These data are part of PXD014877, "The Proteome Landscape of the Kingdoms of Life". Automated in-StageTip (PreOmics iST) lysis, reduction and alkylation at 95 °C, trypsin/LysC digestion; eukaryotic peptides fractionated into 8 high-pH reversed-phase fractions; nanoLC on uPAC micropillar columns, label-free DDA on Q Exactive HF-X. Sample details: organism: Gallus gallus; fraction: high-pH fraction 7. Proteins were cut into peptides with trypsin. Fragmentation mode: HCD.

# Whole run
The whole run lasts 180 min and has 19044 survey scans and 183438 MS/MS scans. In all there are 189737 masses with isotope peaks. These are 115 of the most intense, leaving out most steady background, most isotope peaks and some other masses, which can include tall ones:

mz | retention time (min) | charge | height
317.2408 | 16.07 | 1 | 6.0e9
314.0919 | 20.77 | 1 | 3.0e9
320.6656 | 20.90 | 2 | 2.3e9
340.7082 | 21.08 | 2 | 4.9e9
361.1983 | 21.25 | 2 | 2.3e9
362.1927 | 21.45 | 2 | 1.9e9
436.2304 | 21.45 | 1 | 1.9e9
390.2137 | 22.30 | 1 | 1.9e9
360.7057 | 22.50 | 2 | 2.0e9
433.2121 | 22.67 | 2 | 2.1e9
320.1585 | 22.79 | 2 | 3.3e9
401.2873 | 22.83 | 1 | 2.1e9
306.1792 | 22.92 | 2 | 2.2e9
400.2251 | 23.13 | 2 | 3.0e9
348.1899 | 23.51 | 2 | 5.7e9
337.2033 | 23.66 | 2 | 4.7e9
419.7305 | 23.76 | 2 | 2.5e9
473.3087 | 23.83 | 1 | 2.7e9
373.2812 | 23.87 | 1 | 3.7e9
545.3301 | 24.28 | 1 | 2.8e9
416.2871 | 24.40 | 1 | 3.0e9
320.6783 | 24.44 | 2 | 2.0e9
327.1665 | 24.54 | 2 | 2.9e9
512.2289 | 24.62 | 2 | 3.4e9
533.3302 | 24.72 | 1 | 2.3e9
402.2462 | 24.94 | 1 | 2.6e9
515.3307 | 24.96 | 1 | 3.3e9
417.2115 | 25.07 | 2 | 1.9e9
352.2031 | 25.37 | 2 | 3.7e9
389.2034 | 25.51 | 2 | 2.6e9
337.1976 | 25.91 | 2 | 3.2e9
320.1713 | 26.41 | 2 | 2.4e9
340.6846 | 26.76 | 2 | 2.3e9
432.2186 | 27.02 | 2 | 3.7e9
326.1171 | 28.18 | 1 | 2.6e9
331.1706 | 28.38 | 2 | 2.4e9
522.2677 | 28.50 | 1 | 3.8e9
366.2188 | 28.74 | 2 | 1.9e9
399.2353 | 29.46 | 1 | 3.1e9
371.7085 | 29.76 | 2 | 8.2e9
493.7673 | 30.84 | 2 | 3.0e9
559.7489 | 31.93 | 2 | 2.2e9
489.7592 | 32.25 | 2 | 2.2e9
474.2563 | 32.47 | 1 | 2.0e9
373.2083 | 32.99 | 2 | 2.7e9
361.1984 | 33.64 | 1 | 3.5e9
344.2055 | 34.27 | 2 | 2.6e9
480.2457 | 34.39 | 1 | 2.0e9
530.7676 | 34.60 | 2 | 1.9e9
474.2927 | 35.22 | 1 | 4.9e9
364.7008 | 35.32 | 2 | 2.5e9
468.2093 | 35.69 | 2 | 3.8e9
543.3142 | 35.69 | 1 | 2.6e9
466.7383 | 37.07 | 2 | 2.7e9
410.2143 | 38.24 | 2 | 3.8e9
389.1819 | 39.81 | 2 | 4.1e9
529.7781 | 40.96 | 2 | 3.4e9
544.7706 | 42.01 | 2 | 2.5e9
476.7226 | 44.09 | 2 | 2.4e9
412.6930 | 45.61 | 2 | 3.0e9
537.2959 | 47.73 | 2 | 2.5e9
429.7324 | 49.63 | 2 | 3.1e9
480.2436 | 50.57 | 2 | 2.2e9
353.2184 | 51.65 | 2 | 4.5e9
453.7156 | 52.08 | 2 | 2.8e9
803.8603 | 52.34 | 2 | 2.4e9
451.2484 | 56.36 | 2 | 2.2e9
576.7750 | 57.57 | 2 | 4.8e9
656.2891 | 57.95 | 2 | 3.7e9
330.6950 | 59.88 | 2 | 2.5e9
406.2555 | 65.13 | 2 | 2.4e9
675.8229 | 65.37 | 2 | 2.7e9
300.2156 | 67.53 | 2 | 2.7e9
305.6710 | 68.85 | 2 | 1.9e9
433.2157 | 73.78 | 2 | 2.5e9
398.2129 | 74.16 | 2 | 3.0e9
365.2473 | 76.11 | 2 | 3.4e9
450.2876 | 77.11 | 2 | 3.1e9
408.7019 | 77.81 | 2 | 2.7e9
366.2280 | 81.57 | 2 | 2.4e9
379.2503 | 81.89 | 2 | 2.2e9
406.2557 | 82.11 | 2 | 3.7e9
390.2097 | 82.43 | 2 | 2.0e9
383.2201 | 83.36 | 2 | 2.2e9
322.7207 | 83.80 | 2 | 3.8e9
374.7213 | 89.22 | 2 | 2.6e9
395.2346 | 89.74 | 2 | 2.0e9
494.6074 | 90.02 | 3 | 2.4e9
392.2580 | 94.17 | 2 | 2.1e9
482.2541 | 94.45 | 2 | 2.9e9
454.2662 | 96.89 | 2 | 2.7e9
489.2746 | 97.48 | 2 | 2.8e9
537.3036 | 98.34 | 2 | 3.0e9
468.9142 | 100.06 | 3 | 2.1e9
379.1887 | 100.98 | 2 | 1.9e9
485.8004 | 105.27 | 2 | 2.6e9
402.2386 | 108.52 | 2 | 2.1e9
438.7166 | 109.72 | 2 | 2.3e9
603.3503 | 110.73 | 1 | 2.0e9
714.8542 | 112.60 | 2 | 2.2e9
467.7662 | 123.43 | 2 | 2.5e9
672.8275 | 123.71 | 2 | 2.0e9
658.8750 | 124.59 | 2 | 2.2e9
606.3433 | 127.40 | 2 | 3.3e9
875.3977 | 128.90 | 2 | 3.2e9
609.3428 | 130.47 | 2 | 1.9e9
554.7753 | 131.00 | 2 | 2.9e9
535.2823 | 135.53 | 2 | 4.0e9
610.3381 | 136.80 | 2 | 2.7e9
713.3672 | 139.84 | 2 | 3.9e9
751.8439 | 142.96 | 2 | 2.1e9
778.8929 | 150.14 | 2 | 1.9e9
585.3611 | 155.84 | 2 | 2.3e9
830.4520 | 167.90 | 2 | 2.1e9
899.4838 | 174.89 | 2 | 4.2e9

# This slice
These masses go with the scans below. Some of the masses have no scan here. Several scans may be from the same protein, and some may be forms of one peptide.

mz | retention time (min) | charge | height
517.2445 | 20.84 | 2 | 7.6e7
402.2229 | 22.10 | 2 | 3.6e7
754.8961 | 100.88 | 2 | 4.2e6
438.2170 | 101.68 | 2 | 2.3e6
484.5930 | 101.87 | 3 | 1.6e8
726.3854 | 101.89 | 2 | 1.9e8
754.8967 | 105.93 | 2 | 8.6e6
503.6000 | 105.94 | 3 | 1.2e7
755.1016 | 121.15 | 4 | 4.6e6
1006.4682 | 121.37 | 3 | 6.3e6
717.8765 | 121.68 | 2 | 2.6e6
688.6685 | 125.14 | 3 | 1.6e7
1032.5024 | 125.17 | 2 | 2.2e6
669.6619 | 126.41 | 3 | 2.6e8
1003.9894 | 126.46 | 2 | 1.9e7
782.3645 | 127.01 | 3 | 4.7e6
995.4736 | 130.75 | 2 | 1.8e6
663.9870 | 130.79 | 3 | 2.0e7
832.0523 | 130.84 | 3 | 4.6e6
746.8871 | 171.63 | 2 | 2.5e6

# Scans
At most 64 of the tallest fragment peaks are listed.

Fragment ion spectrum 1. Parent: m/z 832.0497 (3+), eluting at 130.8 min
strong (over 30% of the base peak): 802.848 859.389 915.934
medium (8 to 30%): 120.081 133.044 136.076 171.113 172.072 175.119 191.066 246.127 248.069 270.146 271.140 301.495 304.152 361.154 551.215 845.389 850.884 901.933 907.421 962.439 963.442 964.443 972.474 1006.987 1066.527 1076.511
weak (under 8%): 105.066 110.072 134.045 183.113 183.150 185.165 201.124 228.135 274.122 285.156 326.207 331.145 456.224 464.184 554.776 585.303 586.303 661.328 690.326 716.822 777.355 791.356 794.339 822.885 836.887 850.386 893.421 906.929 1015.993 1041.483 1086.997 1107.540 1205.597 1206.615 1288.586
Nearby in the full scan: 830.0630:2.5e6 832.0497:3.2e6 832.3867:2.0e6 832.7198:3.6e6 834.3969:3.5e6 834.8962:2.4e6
Call: GNVANPHTSHC(+57.02)LGSGDILISC(+57.02)LGD
Posterior probability: 0.99
Peak annotations:
ion	m/z
immonium H	110.07
immonium C(cam)	133.04
y1	134.05
internal VA	171.11
b2	172.07
internal IS-18	183.11
y2	191.07
internal IS	201.12
internal C(+57.02)L-28	246.13
internal SC(+57.02)	248.07
b3	271.14
internal C(+57.02)L	274.12
internal NVA	285.16
y3	304.15
internal C(+57.02)LG	331.15
internal ISC(+57.02)	361.15
b5	456.22
y4	464.18
y5	551.22
b7	690.33
b14^2	716.82
b16-17^2	794.34
b16^2	802.85
b17-18^2	850.39
b17-17^2	850.88
b17^2	859.39
b18-18^2	906.93
b18-17^2	907.42
b18^2	915.93
y18-18^2	962.44
b19^2	972.47
b20-18^2	1006.99
b20^2	1015.99
b21-18^2	1087.00
b12	1288.59

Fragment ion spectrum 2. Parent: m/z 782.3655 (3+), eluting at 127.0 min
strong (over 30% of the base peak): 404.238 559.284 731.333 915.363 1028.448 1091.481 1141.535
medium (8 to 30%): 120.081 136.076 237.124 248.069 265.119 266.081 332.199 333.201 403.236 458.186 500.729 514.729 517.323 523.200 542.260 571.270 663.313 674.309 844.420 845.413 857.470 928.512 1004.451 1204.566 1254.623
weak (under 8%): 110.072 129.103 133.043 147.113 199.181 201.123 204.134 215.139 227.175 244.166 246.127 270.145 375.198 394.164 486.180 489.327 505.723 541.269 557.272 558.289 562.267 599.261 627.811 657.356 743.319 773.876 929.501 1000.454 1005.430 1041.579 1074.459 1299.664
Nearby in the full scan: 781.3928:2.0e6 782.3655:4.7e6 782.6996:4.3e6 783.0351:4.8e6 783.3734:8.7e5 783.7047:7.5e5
Call: TSHC(+57.02)LGSGDILISC(+57.02)LGDPSGNGK
Posterior probability: 0.99
Peak annotations:
ion	m/z
immonium H	110.07
y1-18	129.10
immonium C(cam)	133.04
y1	147.11
internal IL-28	199.18
internal IS	201.12
y2	204.13
internal IL	227.18
internal SC(+57.02)	248.07
y4	375.20
b9^2	458.19
b4	486.18
b10-18^2	505.72
b10^2	514.73
y6-18	541.27
y6-17	542.26
y6	559.28
b11-18^2	562.27
b11^2	571.27
b5	599.26
b12^2	627.81
y7	674.31
y8	731.33
b7	743.32
y9	844.42
y17^2	845.41
b9	915.36
a10	1000.45
y10	1004.45
b10	1028.45
y11-17	1074.46
y11	1091.48
b11	1141.54
y12	1204.57
b12	1254.62

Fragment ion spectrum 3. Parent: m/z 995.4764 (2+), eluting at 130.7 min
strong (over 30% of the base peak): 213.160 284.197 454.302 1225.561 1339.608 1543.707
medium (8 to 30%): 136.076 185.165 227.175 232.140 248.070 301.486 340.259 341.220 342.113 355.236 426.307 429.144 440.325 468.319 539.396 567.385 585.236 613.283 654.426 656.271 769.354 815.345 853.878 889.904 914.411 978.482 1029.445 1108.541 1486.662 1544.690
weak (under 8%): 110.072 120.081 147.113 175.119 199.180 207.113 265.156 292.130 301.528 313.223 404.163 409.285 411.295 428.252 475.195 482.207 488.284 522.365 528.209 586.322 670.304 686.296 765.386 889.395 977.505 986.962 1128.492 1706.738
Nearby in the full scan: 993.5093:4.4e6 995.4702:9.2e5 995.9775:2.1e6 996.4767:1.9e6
Call: VLAYGFNPVDVEN(-17.03)GHYGR
Posterior probability: 0.70
Other contenders: something unlisted (0.30)
Peak annotations:
ion	m/z
immonium H	110.07
immonium F	120.08
immonium Y	136.08
y1	175.12
a2	185.17
b2	213.16
y2	232.14
b3	284.20
internal AYG	292.13
internal YGFN	482.21
y11^2	613.28
y12^2	670.30
y6	686.30
b7	765.39
y7	815.35
y15^2	853.88
y16^2	889.40
y8	914.41
prec-17^2	986.96
y9	1029.45
y10	1128.49
y11	1225.56
y12	1339.61
y13	1486.66
y14	1543.71
y15	1706.74

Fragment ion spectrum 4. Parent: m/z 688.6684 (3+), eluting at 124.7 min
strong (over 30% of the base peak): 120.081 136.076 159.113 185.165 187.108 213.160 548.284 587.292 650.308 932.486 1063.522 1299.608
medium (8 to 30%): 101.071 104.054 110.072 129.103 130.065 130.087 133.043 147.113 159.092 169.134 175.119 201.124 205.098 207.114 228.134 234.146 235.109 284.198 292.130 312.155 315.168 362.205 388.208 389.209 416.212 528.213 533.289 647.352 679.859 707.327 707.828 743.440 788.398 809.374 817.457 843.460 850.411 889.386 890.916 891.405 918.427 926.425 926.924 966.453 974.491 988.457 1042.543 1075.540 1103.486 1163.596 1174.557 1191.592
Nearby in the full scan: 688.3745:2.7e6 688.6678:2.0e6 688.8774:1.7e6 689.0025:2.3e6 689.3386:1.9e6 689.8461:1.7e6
Call: VLAYGFNPVDVENGH(+57.02)YGR
Posterior probability: 0.55
Other contenders: VLAYGFNPVDVE(+57.02)NGHYGR (0.15); something unlisted (0.30)
Peak annotations, taking the likeliest candidate:
ion	m/z
immonium H	110.07
immonium F	120.08
immonium Y	136.08
y1	175.12
a2	185.17
b2	213.16
b3	284.20
internal AYG	292.13
internal PVD	312.16
y11^2	650.31
y12^2	707.33
y12^2 isotope	707.83
y14^2	809.37
y7	889.39
y16^2	926.43
y16^2 isotope	926.92
y8	988.46
y9	1103.49
y11	1299.61

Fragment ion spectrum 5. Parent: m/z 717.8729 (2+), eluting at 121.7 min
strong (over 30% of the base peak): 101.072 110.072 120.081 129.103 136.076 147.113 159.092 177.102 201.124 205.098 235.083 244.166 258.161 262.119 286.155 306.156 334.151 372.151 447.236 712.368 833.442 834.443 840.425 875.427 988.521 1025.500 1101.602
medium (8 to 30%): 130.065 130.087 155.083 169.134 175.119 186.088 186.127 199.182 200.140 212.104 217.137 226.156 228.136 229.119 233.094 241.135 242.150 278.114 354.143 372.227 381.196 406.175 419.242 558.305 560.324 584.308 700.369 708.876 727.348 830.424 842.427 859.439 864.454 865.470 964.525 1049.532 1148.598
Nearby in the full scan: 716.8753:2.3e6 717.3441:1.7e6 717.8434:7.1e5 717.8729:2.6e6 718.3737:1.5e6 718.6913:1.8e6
Call: HN(-17.03)VLISTEWGAPK
Posterior probability: 0.75
Other contenders: something unlisted (0.25)
Peak annotations:
ion	m/z
immonium H	110.07
y1-18	129.10
y1-17	130.09
y1	147.11
immonium W	159.09
y2-18	226.16
b2	235.08
y2	244.17
a3	306.16
b3	334.15
y4	372.23
a4	419.24
b4	447.24
y5	558.31
b5	560.32
prec-18^2	708.88
b8-18	859.44
y8	875.43
y9	988.52
y10	1101.60

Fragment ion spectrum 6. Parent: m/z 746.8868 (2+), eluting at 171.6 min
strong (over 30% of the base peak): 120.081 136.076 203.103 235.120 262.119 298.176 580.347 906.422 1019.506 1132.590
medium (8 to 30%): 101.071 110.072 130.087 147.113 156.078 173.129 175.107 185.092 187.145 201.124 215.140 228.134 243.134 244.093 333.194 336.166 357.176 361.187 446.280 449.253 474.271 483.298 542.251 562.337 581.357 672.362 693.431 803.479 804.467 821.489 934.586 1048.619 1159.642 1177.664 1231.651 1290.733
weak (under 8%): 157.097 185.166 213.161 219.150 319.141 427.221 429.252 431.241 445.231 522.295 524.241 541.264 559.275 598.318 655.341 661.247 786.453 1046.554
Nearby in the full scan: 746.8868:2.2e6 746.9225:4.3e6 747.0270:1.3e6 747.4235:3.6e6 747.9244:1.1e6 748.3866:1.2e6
Call: GGFVLLD(-18.01)GETFEVK
Posterior probability: 0.20
Other contenders: GGFVLLDGET(-18.01)FEVK (0.10); GGFVLLDGE(-18.01)TFEVK (0.05); something unlisted (0.65)
Peak annotations, taking the likeliest candidate:
ion	m/z
immonium F	120.08
y1-17	130.09
y1	147.11
b3	262.12
a4	333.19
b4	361.19
a5	446.28
b5	474.27
y4	522.30
y8	906.42
y9	1019.51
y10	1132.59
y11	1231.65

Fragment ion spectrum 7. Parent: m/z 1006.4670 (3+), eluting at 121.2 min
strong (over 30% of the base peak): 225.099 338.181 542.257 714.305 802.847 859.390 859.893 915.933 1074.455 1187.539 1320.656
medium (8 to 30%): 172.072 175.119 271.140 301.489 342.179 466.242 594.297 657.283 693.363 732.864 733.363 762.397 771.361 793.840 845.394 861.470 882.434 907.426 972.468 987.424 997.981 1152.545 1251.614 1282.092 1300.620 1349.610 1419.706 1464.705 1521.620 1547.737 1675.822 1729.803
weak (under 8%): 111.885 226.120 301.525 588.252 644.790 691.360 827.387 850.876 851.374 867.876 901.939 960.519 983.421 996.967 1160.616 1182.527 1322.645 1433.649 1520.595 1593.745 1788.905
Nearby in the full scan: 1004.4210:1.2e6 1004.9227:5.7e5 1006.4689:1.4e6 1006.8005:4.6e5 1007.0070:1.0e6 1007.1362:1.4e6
Call: GNVANPHTSHC(+57.02)LGSGDILISC(+57.02)LGDPSGN(-17.03)GK
Posterior probability: 0.35
Other contenders: something unlisted (0.65)
Peak annotations:
ion	m/z
b2	172.07
internal SH	225.10
b3	271.14
b4	342.18
y6	542.26
b11^2	588.25
b12^2	644.79
y7	657.28
y8	714.31
b16-18^2	793.84
b16^2	802.85
y9	827.39
b17-17^2	850.88
b17-17^2 isotope	851.37
b17^2	859.39
b17^2 isotope	859.89
b18-17^2	907.43
b18^2	915.93
b19^2	972.47
y10	987.42
y11	1074.46
b22^2	1152.55
y12	1187.54
y13	1300.62
y18	1729.80

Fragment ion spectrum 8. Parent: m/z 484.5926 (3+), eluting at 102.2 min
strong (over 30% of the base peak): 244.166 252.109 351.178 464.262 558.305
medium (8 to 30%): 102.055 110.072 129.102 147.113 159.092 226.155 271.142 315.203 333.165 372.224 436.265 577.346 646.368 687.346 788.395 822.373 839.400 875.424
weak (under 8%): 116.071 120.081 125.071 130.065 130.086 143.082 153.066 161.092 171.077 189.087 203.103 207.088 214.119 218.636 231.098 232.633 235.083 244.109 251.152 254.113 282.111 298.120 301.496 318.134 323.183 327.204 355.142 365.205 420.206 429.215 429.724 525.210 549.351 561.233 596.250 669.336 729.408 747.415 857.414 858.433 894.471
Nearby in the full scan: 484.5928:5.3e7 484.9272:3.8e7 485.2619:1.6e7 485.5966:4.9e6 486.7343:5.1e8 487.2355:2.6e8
Call: HNVLISTEWGAPK
Posterior probability: 0.99
Peak annotations:
ion	m/z
immonium E	102.06
immonium H	110.07
y1-18	129.10
y1-17	130.09
y1	147.11
immonium W	159.09
internal ST-28	161.09
internal ST-18	171.08
internal ST	189.09
internal TE-28	203.10
internal NV	214.12
y2-18	226.16
internal TE	231.10
b4^2	232.63
b2-17	235.08
internal WG	244.11
y2	244.17
b2	252.11
y5-17^2	271.14
y3	315.20
a3	323.18
internal NVL	327.20
b3-18	333.17
b3	351.18
y4	372.22
y8-18^2	429.22
a4	436.27
b4	464.26
a5	549.35
y5	558.31
b5	577.35
b6-18	646.37
y6-18	669.34
y6	687.35
b7-18	747.42
y7	788.40
y8-18	857.41
y8	875.42
b8	894.47

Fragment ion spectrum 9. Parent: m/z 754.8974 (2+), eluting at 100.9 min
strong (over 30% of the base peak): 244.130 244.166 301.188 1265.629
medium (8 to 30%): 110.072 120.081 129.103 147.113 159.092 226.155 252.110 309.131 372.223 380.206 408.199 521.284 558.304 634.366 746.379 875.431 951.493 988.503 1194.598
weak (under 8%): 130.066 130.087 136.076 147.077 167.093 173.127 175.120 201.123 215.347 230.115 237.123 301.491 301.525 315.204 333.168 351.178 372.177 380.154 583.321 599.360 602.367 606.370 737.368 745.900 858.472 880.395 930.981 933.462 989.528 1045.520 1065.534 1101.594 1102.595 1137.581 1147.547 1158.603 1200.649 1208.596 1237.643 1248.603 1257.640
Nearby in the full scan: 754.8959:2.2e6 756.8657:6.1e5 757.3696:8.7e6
Call: (+57.02)-HNVLISTEWGAPK
Posterior probability: 0.50
Other contenders: H(+57.02)NVLISTEWGAPK (0.25); something unlisted (0.25)
Peak annotations, taking the likeliest candidate:
ion	m/z
immonium H	110.07
y1-18	129.10
y1-17	130.09
y1	147.11
immonium W	159.09
a1	167.09
internal IS-28	173.13
internal IS	201.12
y2-18	226.16
y2	244.17
b2	309.13
y3	315.20
y4	372.22
a3	380.21
b3	408.20
b4	521.28
y5	558.30
a5	606.37
b5	634.37
prec-18^2	745.90
prec-17^2	746.38
y8	875.43
b8	951.49
y9	988.50
y10	1101.59
y10 isotope	1102.60
b9	1137.58
b10	1194.60
y11	1200.65
b11-17	1248.60
b11	1265.63

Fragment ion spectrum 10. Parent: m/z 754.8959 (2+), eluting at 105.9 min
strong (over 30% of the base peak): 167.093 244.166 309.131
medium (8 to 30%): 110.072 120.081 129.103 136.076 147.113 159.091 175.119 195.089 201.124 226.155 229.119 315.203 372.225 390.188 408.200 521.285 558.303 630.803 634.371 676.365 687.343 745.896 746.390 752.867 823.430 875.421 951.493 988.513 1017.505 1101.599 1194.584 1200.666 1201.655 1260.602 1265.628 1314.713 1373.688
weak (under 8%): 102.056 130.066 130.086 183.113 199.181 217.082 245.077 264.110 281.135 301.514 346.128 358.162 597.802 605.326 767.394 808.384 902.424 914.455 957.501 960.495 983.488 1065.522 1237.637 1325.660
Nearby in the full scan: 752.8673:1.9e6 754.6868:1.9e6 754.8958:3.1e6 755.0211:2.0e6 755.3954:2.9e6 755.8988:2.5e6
Compared with scan 8, the neutral mass is about 57.02 Da heavier. The peaks in common include scan 8's y1, y2, y3, y4, y5, y6 and y8. Moved by the same mass: scan 8's b2 to 309.13, b3 to 408.20, b4 to 521.29, b5 to 634.37, b8 to 951.49.
Call: H(+57.02)NVLISTEWGAPK
Posterior probability: 0.70
Other contenders: (+57.02)-HNVLISTEWGAPK (0.20)
Peak annotations, taking the likeliest candidate:
ion	m/z
immonium E	102.06
immonium H	110.07
y1-18	129.10
y1-17	130.09
y1	147.11
immonium W	159.09
a1	167.09
internal IS-18	183.11
internal IS	201.12
y2-18	226.16
y2	244.17
a2	281.14
b2	309.13
y3	315.20
y4	372.23
b3-18	390.19
b3	408.20
b4	521.29
y5	558.30
b10^2	597.80
b5	634.37
y6	687.34
prec-18^2	745.90
prec-17^2	746.39
y8	875.42
b8	951.49
y9	988.51
y10	1101.60
b10	1194.58
y11	1200.67
a11	1237.64
b11	1265.63
y12	1314.71

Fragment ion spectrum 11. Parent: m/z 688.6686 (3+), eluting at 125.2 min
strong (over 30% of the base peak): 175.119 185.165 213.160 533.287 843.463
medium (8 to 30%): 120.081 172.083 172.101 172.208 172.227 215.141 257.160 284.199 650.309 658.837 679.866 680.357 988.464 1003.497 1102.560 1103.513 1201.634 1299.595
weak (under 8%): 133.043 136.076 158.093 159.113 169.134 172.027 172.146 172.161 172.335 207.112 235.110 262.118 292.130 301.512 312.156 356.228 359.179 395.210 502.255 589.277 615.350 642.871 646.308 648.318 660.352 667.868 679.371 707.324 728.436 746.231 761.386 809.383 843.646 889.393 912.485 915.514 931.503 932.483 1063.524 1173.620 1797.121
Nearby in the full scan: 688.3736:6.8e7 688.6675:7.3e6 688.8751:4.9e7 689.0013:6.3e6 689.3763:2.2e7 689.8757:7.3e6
Call: VLAYGFNPVDVENGH(+57.02)YGR
Posterior probability: 0.70
Other contenders: something unlisted (0.30)
Peak annotations:
ion	m/z
immonium F	120.08
immonium Y	136.08
y1-17	158.09
y1	175.12
a2	185.17
b2	213.16
b3	284.20
internal AYG	292.13
internal PVD	312.16
y3	395.21
y4	589.28
y5	646.31
y11^2	650.31
y12^2	707.32
y14^2	809.38
y7	889.39
y8	988.46
y11	1299.60

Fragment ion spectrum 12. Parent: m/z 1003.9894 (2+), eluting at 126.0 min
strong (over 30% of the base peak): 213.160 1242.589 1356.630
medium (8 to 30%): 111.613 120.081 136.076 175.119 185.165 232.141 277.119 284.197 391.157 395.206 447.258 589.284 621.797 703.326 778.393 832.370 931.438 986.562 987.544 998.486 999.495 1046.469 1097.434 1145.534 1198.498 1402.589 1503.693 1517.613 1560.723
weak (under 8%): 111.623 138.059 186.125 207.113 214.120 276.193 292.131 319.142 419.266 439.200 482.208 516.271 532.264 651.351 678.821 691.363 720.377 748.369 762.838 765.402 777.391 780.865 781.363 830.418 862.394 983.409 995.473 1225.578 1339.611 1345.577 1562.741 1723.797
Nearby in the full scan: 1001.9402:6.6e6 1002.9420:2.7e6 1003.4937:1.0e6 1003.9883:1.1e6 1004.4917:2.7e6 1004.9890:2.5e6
Call: VLAYGFNPVDVENGHYGR
Posterior probability: 0.99
Peak annotations:
ion	m/z
immonium F	120.08
immonium Y	136.08
y1	175.12
a2	185.17
b2	213.16
y2	232.14
b3	284.20
internal AYG	292.13
internal GFN	319.14
y3	395.21
a4	419.27
internal AYGF	439.20
b4	447.26
y4	532.26
y5	589.28
y11^2	621.80
b6	651.35
y12^2	678.82
y6	703.33
b7-17	748.37
y14^2	780.87
y14^2 isotope	781.36
y7	832.37
y15^2	862.39
y8	931.44
prec-17^2	995.47
y9	1046.47
y10	1145.53
y11	1242.59
y12-17	1339.61
y12	1356.63
y13	1503.69
y14	1560.72
y15	1723.80

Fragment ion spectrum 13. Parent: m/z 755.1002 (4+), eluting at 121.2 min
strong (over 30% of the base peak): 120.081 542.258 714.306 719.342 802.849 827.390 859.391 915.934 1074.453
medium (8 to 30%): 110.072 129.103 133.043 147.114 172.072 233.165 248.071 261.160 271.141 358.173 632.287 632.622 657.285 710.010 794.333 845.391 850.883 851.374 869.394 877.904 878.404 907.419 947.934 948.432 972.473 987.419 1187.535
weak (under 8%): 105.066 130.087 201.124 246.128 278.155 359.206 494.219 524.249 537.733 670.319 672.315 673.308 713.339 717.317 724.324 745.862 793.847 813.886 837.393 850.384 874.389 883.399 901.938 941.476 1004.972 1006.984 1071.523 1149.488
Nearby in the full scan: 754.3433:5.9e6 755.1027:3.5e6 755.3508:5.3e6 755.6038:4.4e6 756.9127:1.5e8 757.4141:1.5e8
Compared with scan 1, this peptide measures about 523.24 Da heavier. The peaks in common include scan 1's b2, b3, b16^2, b17^2, b18^2 and b19^2. Moved by the same mass: that scan's y1 to 657.29 (y7 here), y2 to 714.31 (y8 here), y3 to 827.39 (y9 here), y4 to 987.42 (y10 here), y5 to 1074.45 (y11 here).
Call: GNVANPHTSHC(+57.02)LGSGDILISC(+57.02)LGDPSGN(-17.03)GK
Posterior probability: 0.70
Other contenders: something unlisted (0.30)
Peak annotations:
ion	m/z
immonium H	110.07
y1-18	129.10
y1-17	130.09
immonium C(cam)	133.04
y1	147.11
b2	172.07
internal IS	201.12
internal SC(+57.02)	248.07
b3	271.14
y4	358.17
y10^2	494.22
y6-18	524.25
y11^2	537.73
y6	542.26
y7	657.29
b13^2	673.31
y8	714.31
b16-18^2	793.85
b16-17^2	794.33
b16^2	802.85
y9	827.39
b17-18^2	850.38
b17-17^2	850.88
b17^2	859.39
b18-17^2	907.42
b18^2	915.93
b19^2	972.47
y10	987.42
b20-18^2	1006.98
y11	1074.45
y12	1187.54

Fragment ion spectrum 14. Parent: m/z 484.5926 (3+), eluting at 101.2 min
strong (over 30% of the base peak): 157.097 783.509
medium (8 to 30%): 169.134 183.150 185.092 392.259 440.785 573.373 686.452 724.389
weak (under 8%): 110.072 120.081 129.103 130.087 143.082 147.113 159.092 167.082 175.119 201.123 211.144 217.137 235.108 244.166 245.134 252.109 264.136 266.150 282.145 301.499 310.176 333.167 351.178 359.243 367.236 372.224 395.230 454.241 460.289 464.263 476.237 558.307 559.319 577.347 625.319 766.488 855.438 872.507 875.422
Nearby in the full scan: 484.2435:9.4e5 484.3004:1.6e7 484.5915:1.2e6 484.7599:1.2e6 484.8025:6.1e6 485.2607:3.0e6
Same precursor as scan 8. The peaks in common include scan 8's b3, b4, b5, y1, y2, y4, y5 and y8.
Call: HNVLISTEWGAPK
Posterior probability: 0.90
Peak annotations:
ion	m/z
immonium H	110.07
y1-18	129.10
y1-17	130.09
y1	147.11
immonium W	159.09
y2	244.17
b2	252.11
b3-18	333.17
b3	351.18
y4	372.22
b4	464.26
y5	558.31
b5	577.35
y8	875.42

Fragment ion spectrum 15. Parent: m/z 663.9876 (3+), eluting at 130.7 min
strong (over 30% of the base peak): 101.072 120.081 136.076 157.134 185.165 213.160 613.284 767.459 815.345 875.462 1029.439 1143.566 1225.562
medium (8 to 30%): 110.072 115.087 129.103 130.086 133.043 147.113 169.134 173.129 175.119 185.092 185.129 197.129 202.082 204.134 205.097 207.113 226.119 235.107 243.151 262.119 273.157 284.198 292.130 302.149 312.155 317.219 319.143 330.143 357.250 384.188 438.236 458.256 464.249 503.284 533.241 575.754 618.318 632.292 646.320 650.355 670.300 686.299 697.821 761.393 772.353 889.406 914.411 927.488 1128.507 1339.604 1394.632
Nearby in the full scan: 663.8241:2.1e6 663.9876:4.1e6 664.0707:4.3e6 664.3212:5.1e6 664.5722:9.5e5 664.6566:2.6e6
Against scan 12, this peptide measures about 17.02 Da lighter. Shared peaks include scan 12's b2, b3 and y1. Shifted by that mass: scan 12's y6 to 686.30, y7 to 815.35, y8 to 914.41, y9 to 1029.44, y10 to 1128.51.
Call: VLAYGFNPVDVEN(-17.03)GHYGR
Posterior probability: 0.70
Other contenders: something unlisted (0.30)
Peak annotations:
ion	m/z
immonium H	110.07
immonium F	120.08
immonium Y	136.08
internal LA-28	157.13
internal PV-28	169.13
y1	175.12
internal LA	185.13
a2	185.17
internal PV	197.13
internal GF	205.10
internal AY-28	207.11
b2	213.16
internal AY	235.11
internal FN	262.12
b3	284.20
internal AYG	292.13
internal PVD	312.16
internal GFN	319.14
y11^2	613.28
y12^2	670.30
y6	686.30
y14^2	772.35
y7	815.35
y16^2	889.41
y8	914.41
y9	1029.44
y10	1128.51
y11	1225.56
y12	1339.60

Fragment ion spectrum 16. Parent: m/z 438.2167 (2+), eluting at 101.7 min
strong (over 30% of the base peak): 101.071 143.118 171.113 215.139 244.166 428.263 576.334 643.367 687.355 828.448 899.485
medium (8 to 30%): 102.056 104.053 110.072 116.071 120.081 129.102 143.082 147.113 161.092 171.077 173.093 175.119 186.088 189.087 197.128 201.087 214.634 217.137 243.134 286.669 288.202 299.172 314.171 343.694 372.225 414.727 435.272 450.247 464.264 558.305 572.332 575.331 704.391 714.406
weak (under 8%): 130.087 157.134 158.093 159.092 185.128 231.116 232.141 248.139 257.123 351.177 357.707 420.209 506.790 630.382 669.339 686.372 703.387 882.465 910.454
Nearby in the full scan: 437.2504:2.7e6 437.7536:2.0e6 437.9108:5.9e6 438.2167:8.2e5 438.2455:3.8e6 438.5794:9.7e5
Against scan 8, this peptide measures about 576.34 Da lighter. The peaks in common include that scan's y1, y2, y4 and y5.
Call: STEWGAPK
Posterior probability: 0.85
Other contenders: something unlisted (0.15)
Peak annotations:
ion	m/z
immonium E	102.06
y1-18	129.10
y1-17	130.09
y1	147.11
immonium W	159.09
a2	161.09
b2-18	171.08
b2	189.09
y2	244.17
y4	372.23
y5	558.31
y6-18	669.34

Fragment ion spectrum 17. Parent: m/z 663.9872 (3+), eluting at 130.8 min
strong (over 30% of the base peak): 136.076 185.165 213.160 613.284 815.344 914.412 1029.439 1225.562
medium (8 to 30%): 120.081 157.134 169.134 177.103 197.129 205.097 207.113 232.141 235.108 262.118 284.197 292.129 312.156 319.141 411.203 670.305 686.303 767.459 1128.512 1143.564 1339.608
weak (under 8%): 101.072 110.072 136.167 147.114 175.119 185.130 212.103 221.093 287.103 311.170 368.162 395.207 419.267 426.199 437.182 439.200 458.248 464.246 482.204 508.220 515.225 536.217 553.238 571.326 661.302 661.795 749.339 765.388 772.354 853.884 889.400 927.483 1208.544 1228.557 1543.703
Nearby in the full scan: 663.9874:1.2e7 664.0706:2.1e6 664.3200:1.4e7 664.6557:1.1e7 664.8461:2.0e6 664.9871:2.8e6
Compared with scan 12, this peptide measures about 17.02 Da lighter. The peaks in common include that scan's b2, b3, y1, y2 and y3. Shifted by that mass: scan 12's y6 to 686.30, y7 to 815.34, y8 to 914.41, y9 to 1029.44, y10 to 1128.51.
Call: VLAYGFNPVDVEN(-17.03)GHYGR
Posterior probability: 0.70
Other contenders: something unlisted (0.30)
Peak annotations:
ion	m/z
immonium H	110.07
immonium F	120.08
immonium Y	136.08
internal LA-28	157.13
internal PV-28	169.13
y1	175.12
internal GF-28	177.10
internal LA	185.13
a2	185.17
internal PV	197.13
internal GF	205.10
internal AY-28	207.11
internal NP	212.10
b2	213.16
internal YG	221.09
y2	232.14
internal AY	235.11
internal FN	262.12
b3	284.20
internal AYG	292.13
internal NPV	311.17
internal PVD	312.16
internal GFN	319.14
internal YGF	368.16
y3	395.21
internal NPVD	426.20
internal AYGF	439.20
internal YGFN	482.20
y9^2	515.23
y11^2	613.28
y12-18^2	661.30
y12-17^2	661.80
y12^2	670.31
y6	686.30
b7	765.39
y14^2	772.35
y7	815.34
y15^2	853.88
y16^2	889.40
y8	914.41
y9	1029.44
y10	1128.51
y11-17	1208.54
y11	1225.56
y12	1339.61
y14	1543.70

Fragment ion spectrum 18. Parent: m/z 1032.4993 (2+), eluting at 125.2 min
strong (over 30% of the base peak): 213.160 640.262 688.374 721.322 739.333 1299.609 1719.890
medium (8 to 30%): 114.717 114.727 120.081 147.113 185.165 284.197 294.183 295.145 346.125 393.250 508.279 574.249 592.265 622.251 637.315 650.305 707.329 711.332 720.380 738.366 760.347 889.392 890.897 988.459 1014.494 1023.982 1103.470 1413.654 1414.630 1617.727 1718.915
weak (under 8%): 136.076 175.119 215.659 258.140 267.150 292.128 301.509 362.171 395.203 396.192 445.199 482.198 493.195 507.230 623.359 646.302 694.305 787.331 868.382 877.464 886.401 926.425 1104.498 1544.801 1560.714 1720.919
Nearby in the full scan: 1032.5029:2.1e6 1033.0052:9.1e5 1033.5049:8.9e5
Relative to scan 12, the neutral mass is about 57.02 Da heavier. Shared peaks include scan 12's b2, b3, y1 and y3. Moved by the same mass: that scan's y5 to 646.30, y6 to 760.35, y7 to 889.39, y8 to 988.46, y9 to 1103.47.
Call: VLAYGFNPVDVENGH(+57.02)YGR
Posterior probability: 0.75
Other contenders: something unlisted (0.25)
Peak annotations:
ion	m/z
immonium F	120.08
immonium Y	136.08
y1	175.12
a2	185.17
b2	213.16
b3	284.20
internal AYG	292.13
y3	395.20
y5	646.30
y11^2	650.31
y12^2	707.33
y6	760.35
y7	889.39
y15^2	890.90
y16^2	926.43
y8	988.46
prec-17^2	1023.98
y9	1103.47
y11	1299.61
y12	1413.65
y13	1560.71
y14	1617.73

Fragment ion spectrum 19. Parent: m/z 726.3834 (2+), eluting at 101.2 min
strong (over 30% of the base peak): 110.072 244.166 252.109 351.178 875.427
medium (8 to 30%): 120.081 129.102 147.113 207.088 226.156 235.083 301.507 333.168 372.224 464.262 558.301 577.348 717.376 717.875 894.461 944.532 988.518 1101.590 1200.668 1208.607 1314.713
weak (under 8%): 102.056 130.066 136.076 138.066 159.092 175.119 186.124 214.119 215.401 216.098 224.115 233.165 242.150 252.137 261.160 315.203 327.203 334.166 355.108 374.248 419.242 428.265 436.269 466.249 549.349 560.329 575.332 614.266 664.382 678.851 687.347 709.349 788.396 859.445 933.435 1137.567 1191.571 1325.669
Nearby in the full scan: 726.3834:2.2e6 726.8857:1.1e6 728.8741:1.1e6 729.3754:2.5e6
Same neutral mass as scan 8, at another charge. Recurring here: scan 8's y1, y2, y3, y4, y5, y6, y7 and y8.
Call: HNVLISTEWGAPK
Posterior probability: 0.99
Peak annotations:
ion	m/z
immonium E	102.06
immonium H	110.07
y1-18	129.10
y1	147.11
immonium W	159.09
internal NV-28	186.12
internal NV	214.12
a2	224.12
y2-18	226.16
b2-17	235.08
y2	244.17
b2	252.11
y3	315.20
internal NVL	327.20
b3-18	333.17
b3	351.18
y4	372.22
a4	436.27
b4	464.26
a5	549.35
y5	558.30
b5	577.35
b6	664.38
y6	687.35
prec-18^2	717.38
prec-17^2	717.88
y7	788.40
y8	875.43
b8	894.46
y9	988.52
y10	1101.59
b10	1137.57
b11-17	1191.57
y11	1200.67
b11	1208.61
y12	1314.71

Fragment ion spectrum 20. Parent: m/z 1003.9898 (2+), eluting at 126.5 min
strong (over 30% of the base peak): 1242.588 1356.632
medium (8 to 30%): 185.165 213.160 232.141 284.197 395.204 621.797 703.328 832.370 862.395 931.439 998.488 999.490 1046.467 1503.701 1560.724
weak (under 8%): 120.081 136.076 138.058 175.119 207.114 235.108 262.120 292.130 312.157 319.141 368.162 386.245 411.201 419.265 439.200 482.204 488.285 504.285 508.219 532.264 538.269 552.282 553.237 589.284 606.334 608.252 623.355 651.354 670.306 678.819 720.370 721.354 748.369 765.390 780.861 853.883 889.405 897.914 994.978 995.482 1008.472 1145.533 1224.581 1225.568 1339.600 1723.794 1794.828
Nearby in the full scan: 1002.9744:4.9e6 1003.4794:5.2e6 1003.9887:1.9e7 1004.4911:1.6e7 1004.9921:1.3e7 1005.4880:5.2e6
The same precursor as scan 12. The peaks in common include scan 12's y11^2, y12, y12^2, y13, y14, y14^2, y15 and y15^2.
Call: VLAYGFNPVDVENGHYGR
Posterior probability: 0.99
Peak annotations:
ion	m/z
immonium F	120.08
immonium Y	136.08
y1	175.12
a2	185.17
internal AY-28	207.11
b2	213.16
y2	232.14
internal AY	235.11
internal FN	262.12
b3	284.20
internal AYG	292.13
internal PVD	312.16
internal GFN	319.14
internal YGF	368.16
y3	395.20
internal AYGF	439.20
internal YGFN	482.20
b5	504.29
y4	532.26
y5	589.28
y11^2	621.80
a6	623.36
b6	651.35
y12-17^2	670.31
y12^2	678.82
y6	703.33
b7-17	748.37
b7	765.39
y14^2	780.86
y7	832.37
y15-17^2	853.88
y15^2	862.40
y16-17^2	889.41
y16^2	897.91
y8	931.44
prec-18^2	994.98
prec-17^2	995.48
y9	1046.47
y10	1145.53
y11-18	1224.58
y11-17	1225.57
y11	1242.59
y12-17	1339.60
y12	1356.63
y13	1503.70
y14	1560.72
y15	1723.79
y16	1794.83

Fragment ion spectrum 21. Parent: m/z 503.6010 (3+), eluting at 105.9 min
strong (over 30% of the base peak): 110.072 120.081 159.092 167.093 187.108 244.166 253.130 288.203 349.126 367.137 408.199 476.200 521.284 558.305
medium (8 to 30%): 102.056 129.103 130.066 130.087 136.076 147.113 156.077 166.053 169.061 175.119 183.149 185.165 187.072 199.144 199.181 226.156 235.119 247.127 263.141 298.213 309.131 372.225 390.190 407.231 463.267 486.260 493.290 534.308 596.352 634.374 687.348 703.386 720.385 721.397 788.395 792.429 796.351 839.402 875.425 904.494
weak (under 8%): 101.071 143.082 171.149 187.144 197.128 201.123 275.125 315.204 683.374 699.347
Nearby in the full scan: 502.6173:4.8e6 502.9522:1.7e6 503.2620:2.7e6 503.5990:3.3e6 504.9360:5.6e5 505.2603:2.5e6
Call: H(+57.02)NVLISTEWGAPK
Posterior probability: 0.45
Other contenders: (+57.02)-HNVLISTEWGAPK (0.25); something unlisted (0.30)
Peak annotations, taking the likeliest candidate:
ion	m/z
immonium E	102.06
immonium H	110.07
y1-18	129.10
y1-17	130.09
y1	147.11
immonium W	159.09
a1	167.09
internal IS	201.12
y2-18	226.16
y2	244.17
b2	309.13
y3	315.20
y4	372.23
b3-18	390.19
b3	408.20
a4	493.29
b4	521.28
y5	558.31
b5	634.37
y6	687.35
b6-18	703.39
b6	721.40
y7	788.40
y8	875.43

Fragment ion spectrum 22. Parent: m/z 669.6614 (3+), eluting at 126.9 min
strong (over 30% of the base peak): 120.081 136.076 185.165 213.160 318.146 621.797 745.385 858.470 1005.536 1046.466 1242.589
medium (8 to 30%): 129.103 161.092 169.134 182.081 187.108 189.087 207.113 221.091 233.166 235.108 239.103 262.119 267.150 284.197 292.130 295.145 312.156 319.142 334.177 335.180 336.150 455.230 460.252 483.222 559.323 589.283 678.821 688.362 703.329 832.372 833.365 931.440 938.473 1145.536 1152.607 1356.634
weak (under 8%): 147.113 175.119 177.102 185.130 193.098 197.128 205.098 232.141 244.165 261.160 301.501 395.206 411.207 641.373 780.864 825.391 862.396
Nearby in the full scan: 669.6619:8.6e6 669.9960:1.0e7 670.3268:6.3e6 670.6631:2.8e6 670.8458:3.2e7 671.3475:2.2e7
The same neutral mass as scan 12, at another charge. Shared peaks include scan 12's y9, y10, y11, y11^2, y12, y12^2, y14^2 and y15^2.
Call: VLAYGFNPVDVENGHYGR
Posterior probability: 0.99
Peak annotations:
ion	m/z
immonium F	120.08
immonium Y	136.08
internal PV-28	169.13
y1	175.12
internal GF-28	177.10
internal LA	185.13
a2	185.17
internal YG-28	193.10
internal PV	197.13
internal GF	205.10
internal AY-28	207.11
b2	213.16
internal YG	221.09
y2	232.14
internal AY	235.11
internal FN	262.12
b3	284.20
internal AYG	292.13
y5^2	295.15
internal PVD	312.16
internal GFN	319.14
y3	395.21
y5	589.28
y11^2	621.80
y12^2	678.82
y6	703.33
y14^2	780.86
y7	832.37
y15^2	862.40
y8	931.44
y9	1046.47
y10	1145.54
y11	1242.59
y12	1356.63

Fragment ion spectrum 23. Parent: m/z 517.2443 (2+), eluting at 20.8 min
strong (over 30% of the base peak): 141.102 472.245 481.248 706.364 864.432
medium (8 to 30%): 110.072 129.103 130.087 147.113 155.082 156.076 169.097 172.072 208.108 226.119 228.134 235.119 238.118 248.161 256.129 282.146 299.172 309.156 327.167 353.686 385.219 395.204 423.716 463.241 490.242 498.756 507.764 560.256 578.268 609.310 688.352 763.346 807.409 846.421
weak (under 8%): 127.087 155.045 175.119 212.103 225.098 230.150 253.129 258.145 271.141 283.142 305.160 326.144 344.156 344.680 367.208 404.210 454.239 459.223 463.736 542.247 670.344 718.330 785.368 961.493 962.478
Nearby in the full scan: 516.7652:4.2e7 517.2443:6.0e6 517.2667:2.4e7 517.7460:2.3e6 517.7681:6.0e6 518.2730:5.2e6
Call: GNVANPHTSH
Posterior probability: 0.60
Other contenders: something unlisted (0.40)
Peak annotations:
ion	m/z
immonium H	110.07
b2-17	155.05
y1	156.08
b2	172.07
y2-18	225.10
b3-18	253.13
b3	271.14
y3-18	326.14
y3	344.16
y5-18	560.26
y5	578.27
y7	763.35

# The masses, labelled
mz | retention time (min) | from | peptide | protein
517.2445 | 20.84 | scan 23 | GNVANPHTSH (uncertain) | SELENBP1, if the peptide is right
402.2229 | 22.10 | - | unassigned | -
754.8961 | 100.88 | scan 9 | (+57.02)-HNVLISTEWGAPK (only a guess) | SELENBP1, if the peptide is right
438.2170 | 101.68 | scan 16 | STEWGAPK | SELENBP1
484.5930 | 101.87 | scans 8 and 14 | HNVLISTEWGAPK | SELENBP1
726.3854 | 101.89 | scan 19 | HNVLISTEWGAPK | SELENBP1
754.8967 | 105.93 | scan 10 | H(+57.02)NVLISTEWGAPK (site uncertain) | SELENBP1
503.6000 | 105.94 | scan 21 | H(+57.02)NVLISTEWGAPK (only a guess) | SELENBP1, if the peptide is right
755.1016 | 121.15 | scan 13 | GNVANPHTSHC(+57.02)LGSGDILISC(+57.02)LGDPSGN(-17.03)GK (uncertain) | SELENBP1, if the peptide is right
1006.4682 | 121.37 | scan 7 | GNVANPHTSHC(+57.02)LGSGDILISC(+57.02)LGDPSGN(-17.03)GK (only a guess) | SELENBP1, if the peptide is right
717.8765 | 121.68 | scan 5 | HN(-17.03)VLISTEWGAPK (uncertain) | SELENBP1, if the peptide is right
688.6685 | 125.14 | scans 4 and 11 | VLAYGFNPVDVENGH(+57.02)YGR (uncertain) | SELENBP1, if the peptide is right
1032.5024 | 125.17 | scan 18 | VLAYGFNPVDVENGH(+57.02)YGR (uncertain) | SELENBP1, if the peptide is right
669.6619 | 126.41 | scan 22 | VLAYGFNPVDVENGHYGR | SELENBP1
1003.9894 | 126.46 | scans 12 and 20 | VLAYGFNPVDVENGHYGR | SELENBP1
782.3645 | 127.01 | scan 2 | TSHC(+57.02)LGSGDILISC(+57.02)LGDPSGNGK | SELENBP1
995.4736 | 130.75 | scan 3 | VLAYGFNPVDVEN(-17.03)GHYGR (uncertain) | SELENBP1, if the peptide is right
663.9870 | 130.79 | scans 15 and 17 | VLAYGFNPVDVEN(-17.03)GHYGR (uncertain) | SELENBP1, if the peptide is right
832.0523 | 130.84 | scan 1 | GNVANPHTSHC(+57.02)LGSGDILISC(+57.02)LGD | SELENBP1
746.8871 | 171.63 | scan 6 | GGFVLLD(-18.01)GETFEVK (only a guess) | SELENBP1, if the peptide is right

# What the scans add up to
- Scans 1, 2, 8, 10, 12, 14, 16, 19, 20 and 22: 5 peptides of Methanethiol oxidase (SELENBP1, A0A8V1AGP5). These scans cover residues 113-142 and 178-208 of its 454 residues. Scans 3, 4, 5, 6, 7, 9, 11, 13, 15, 17, 18, 21 and 23 may belong here too.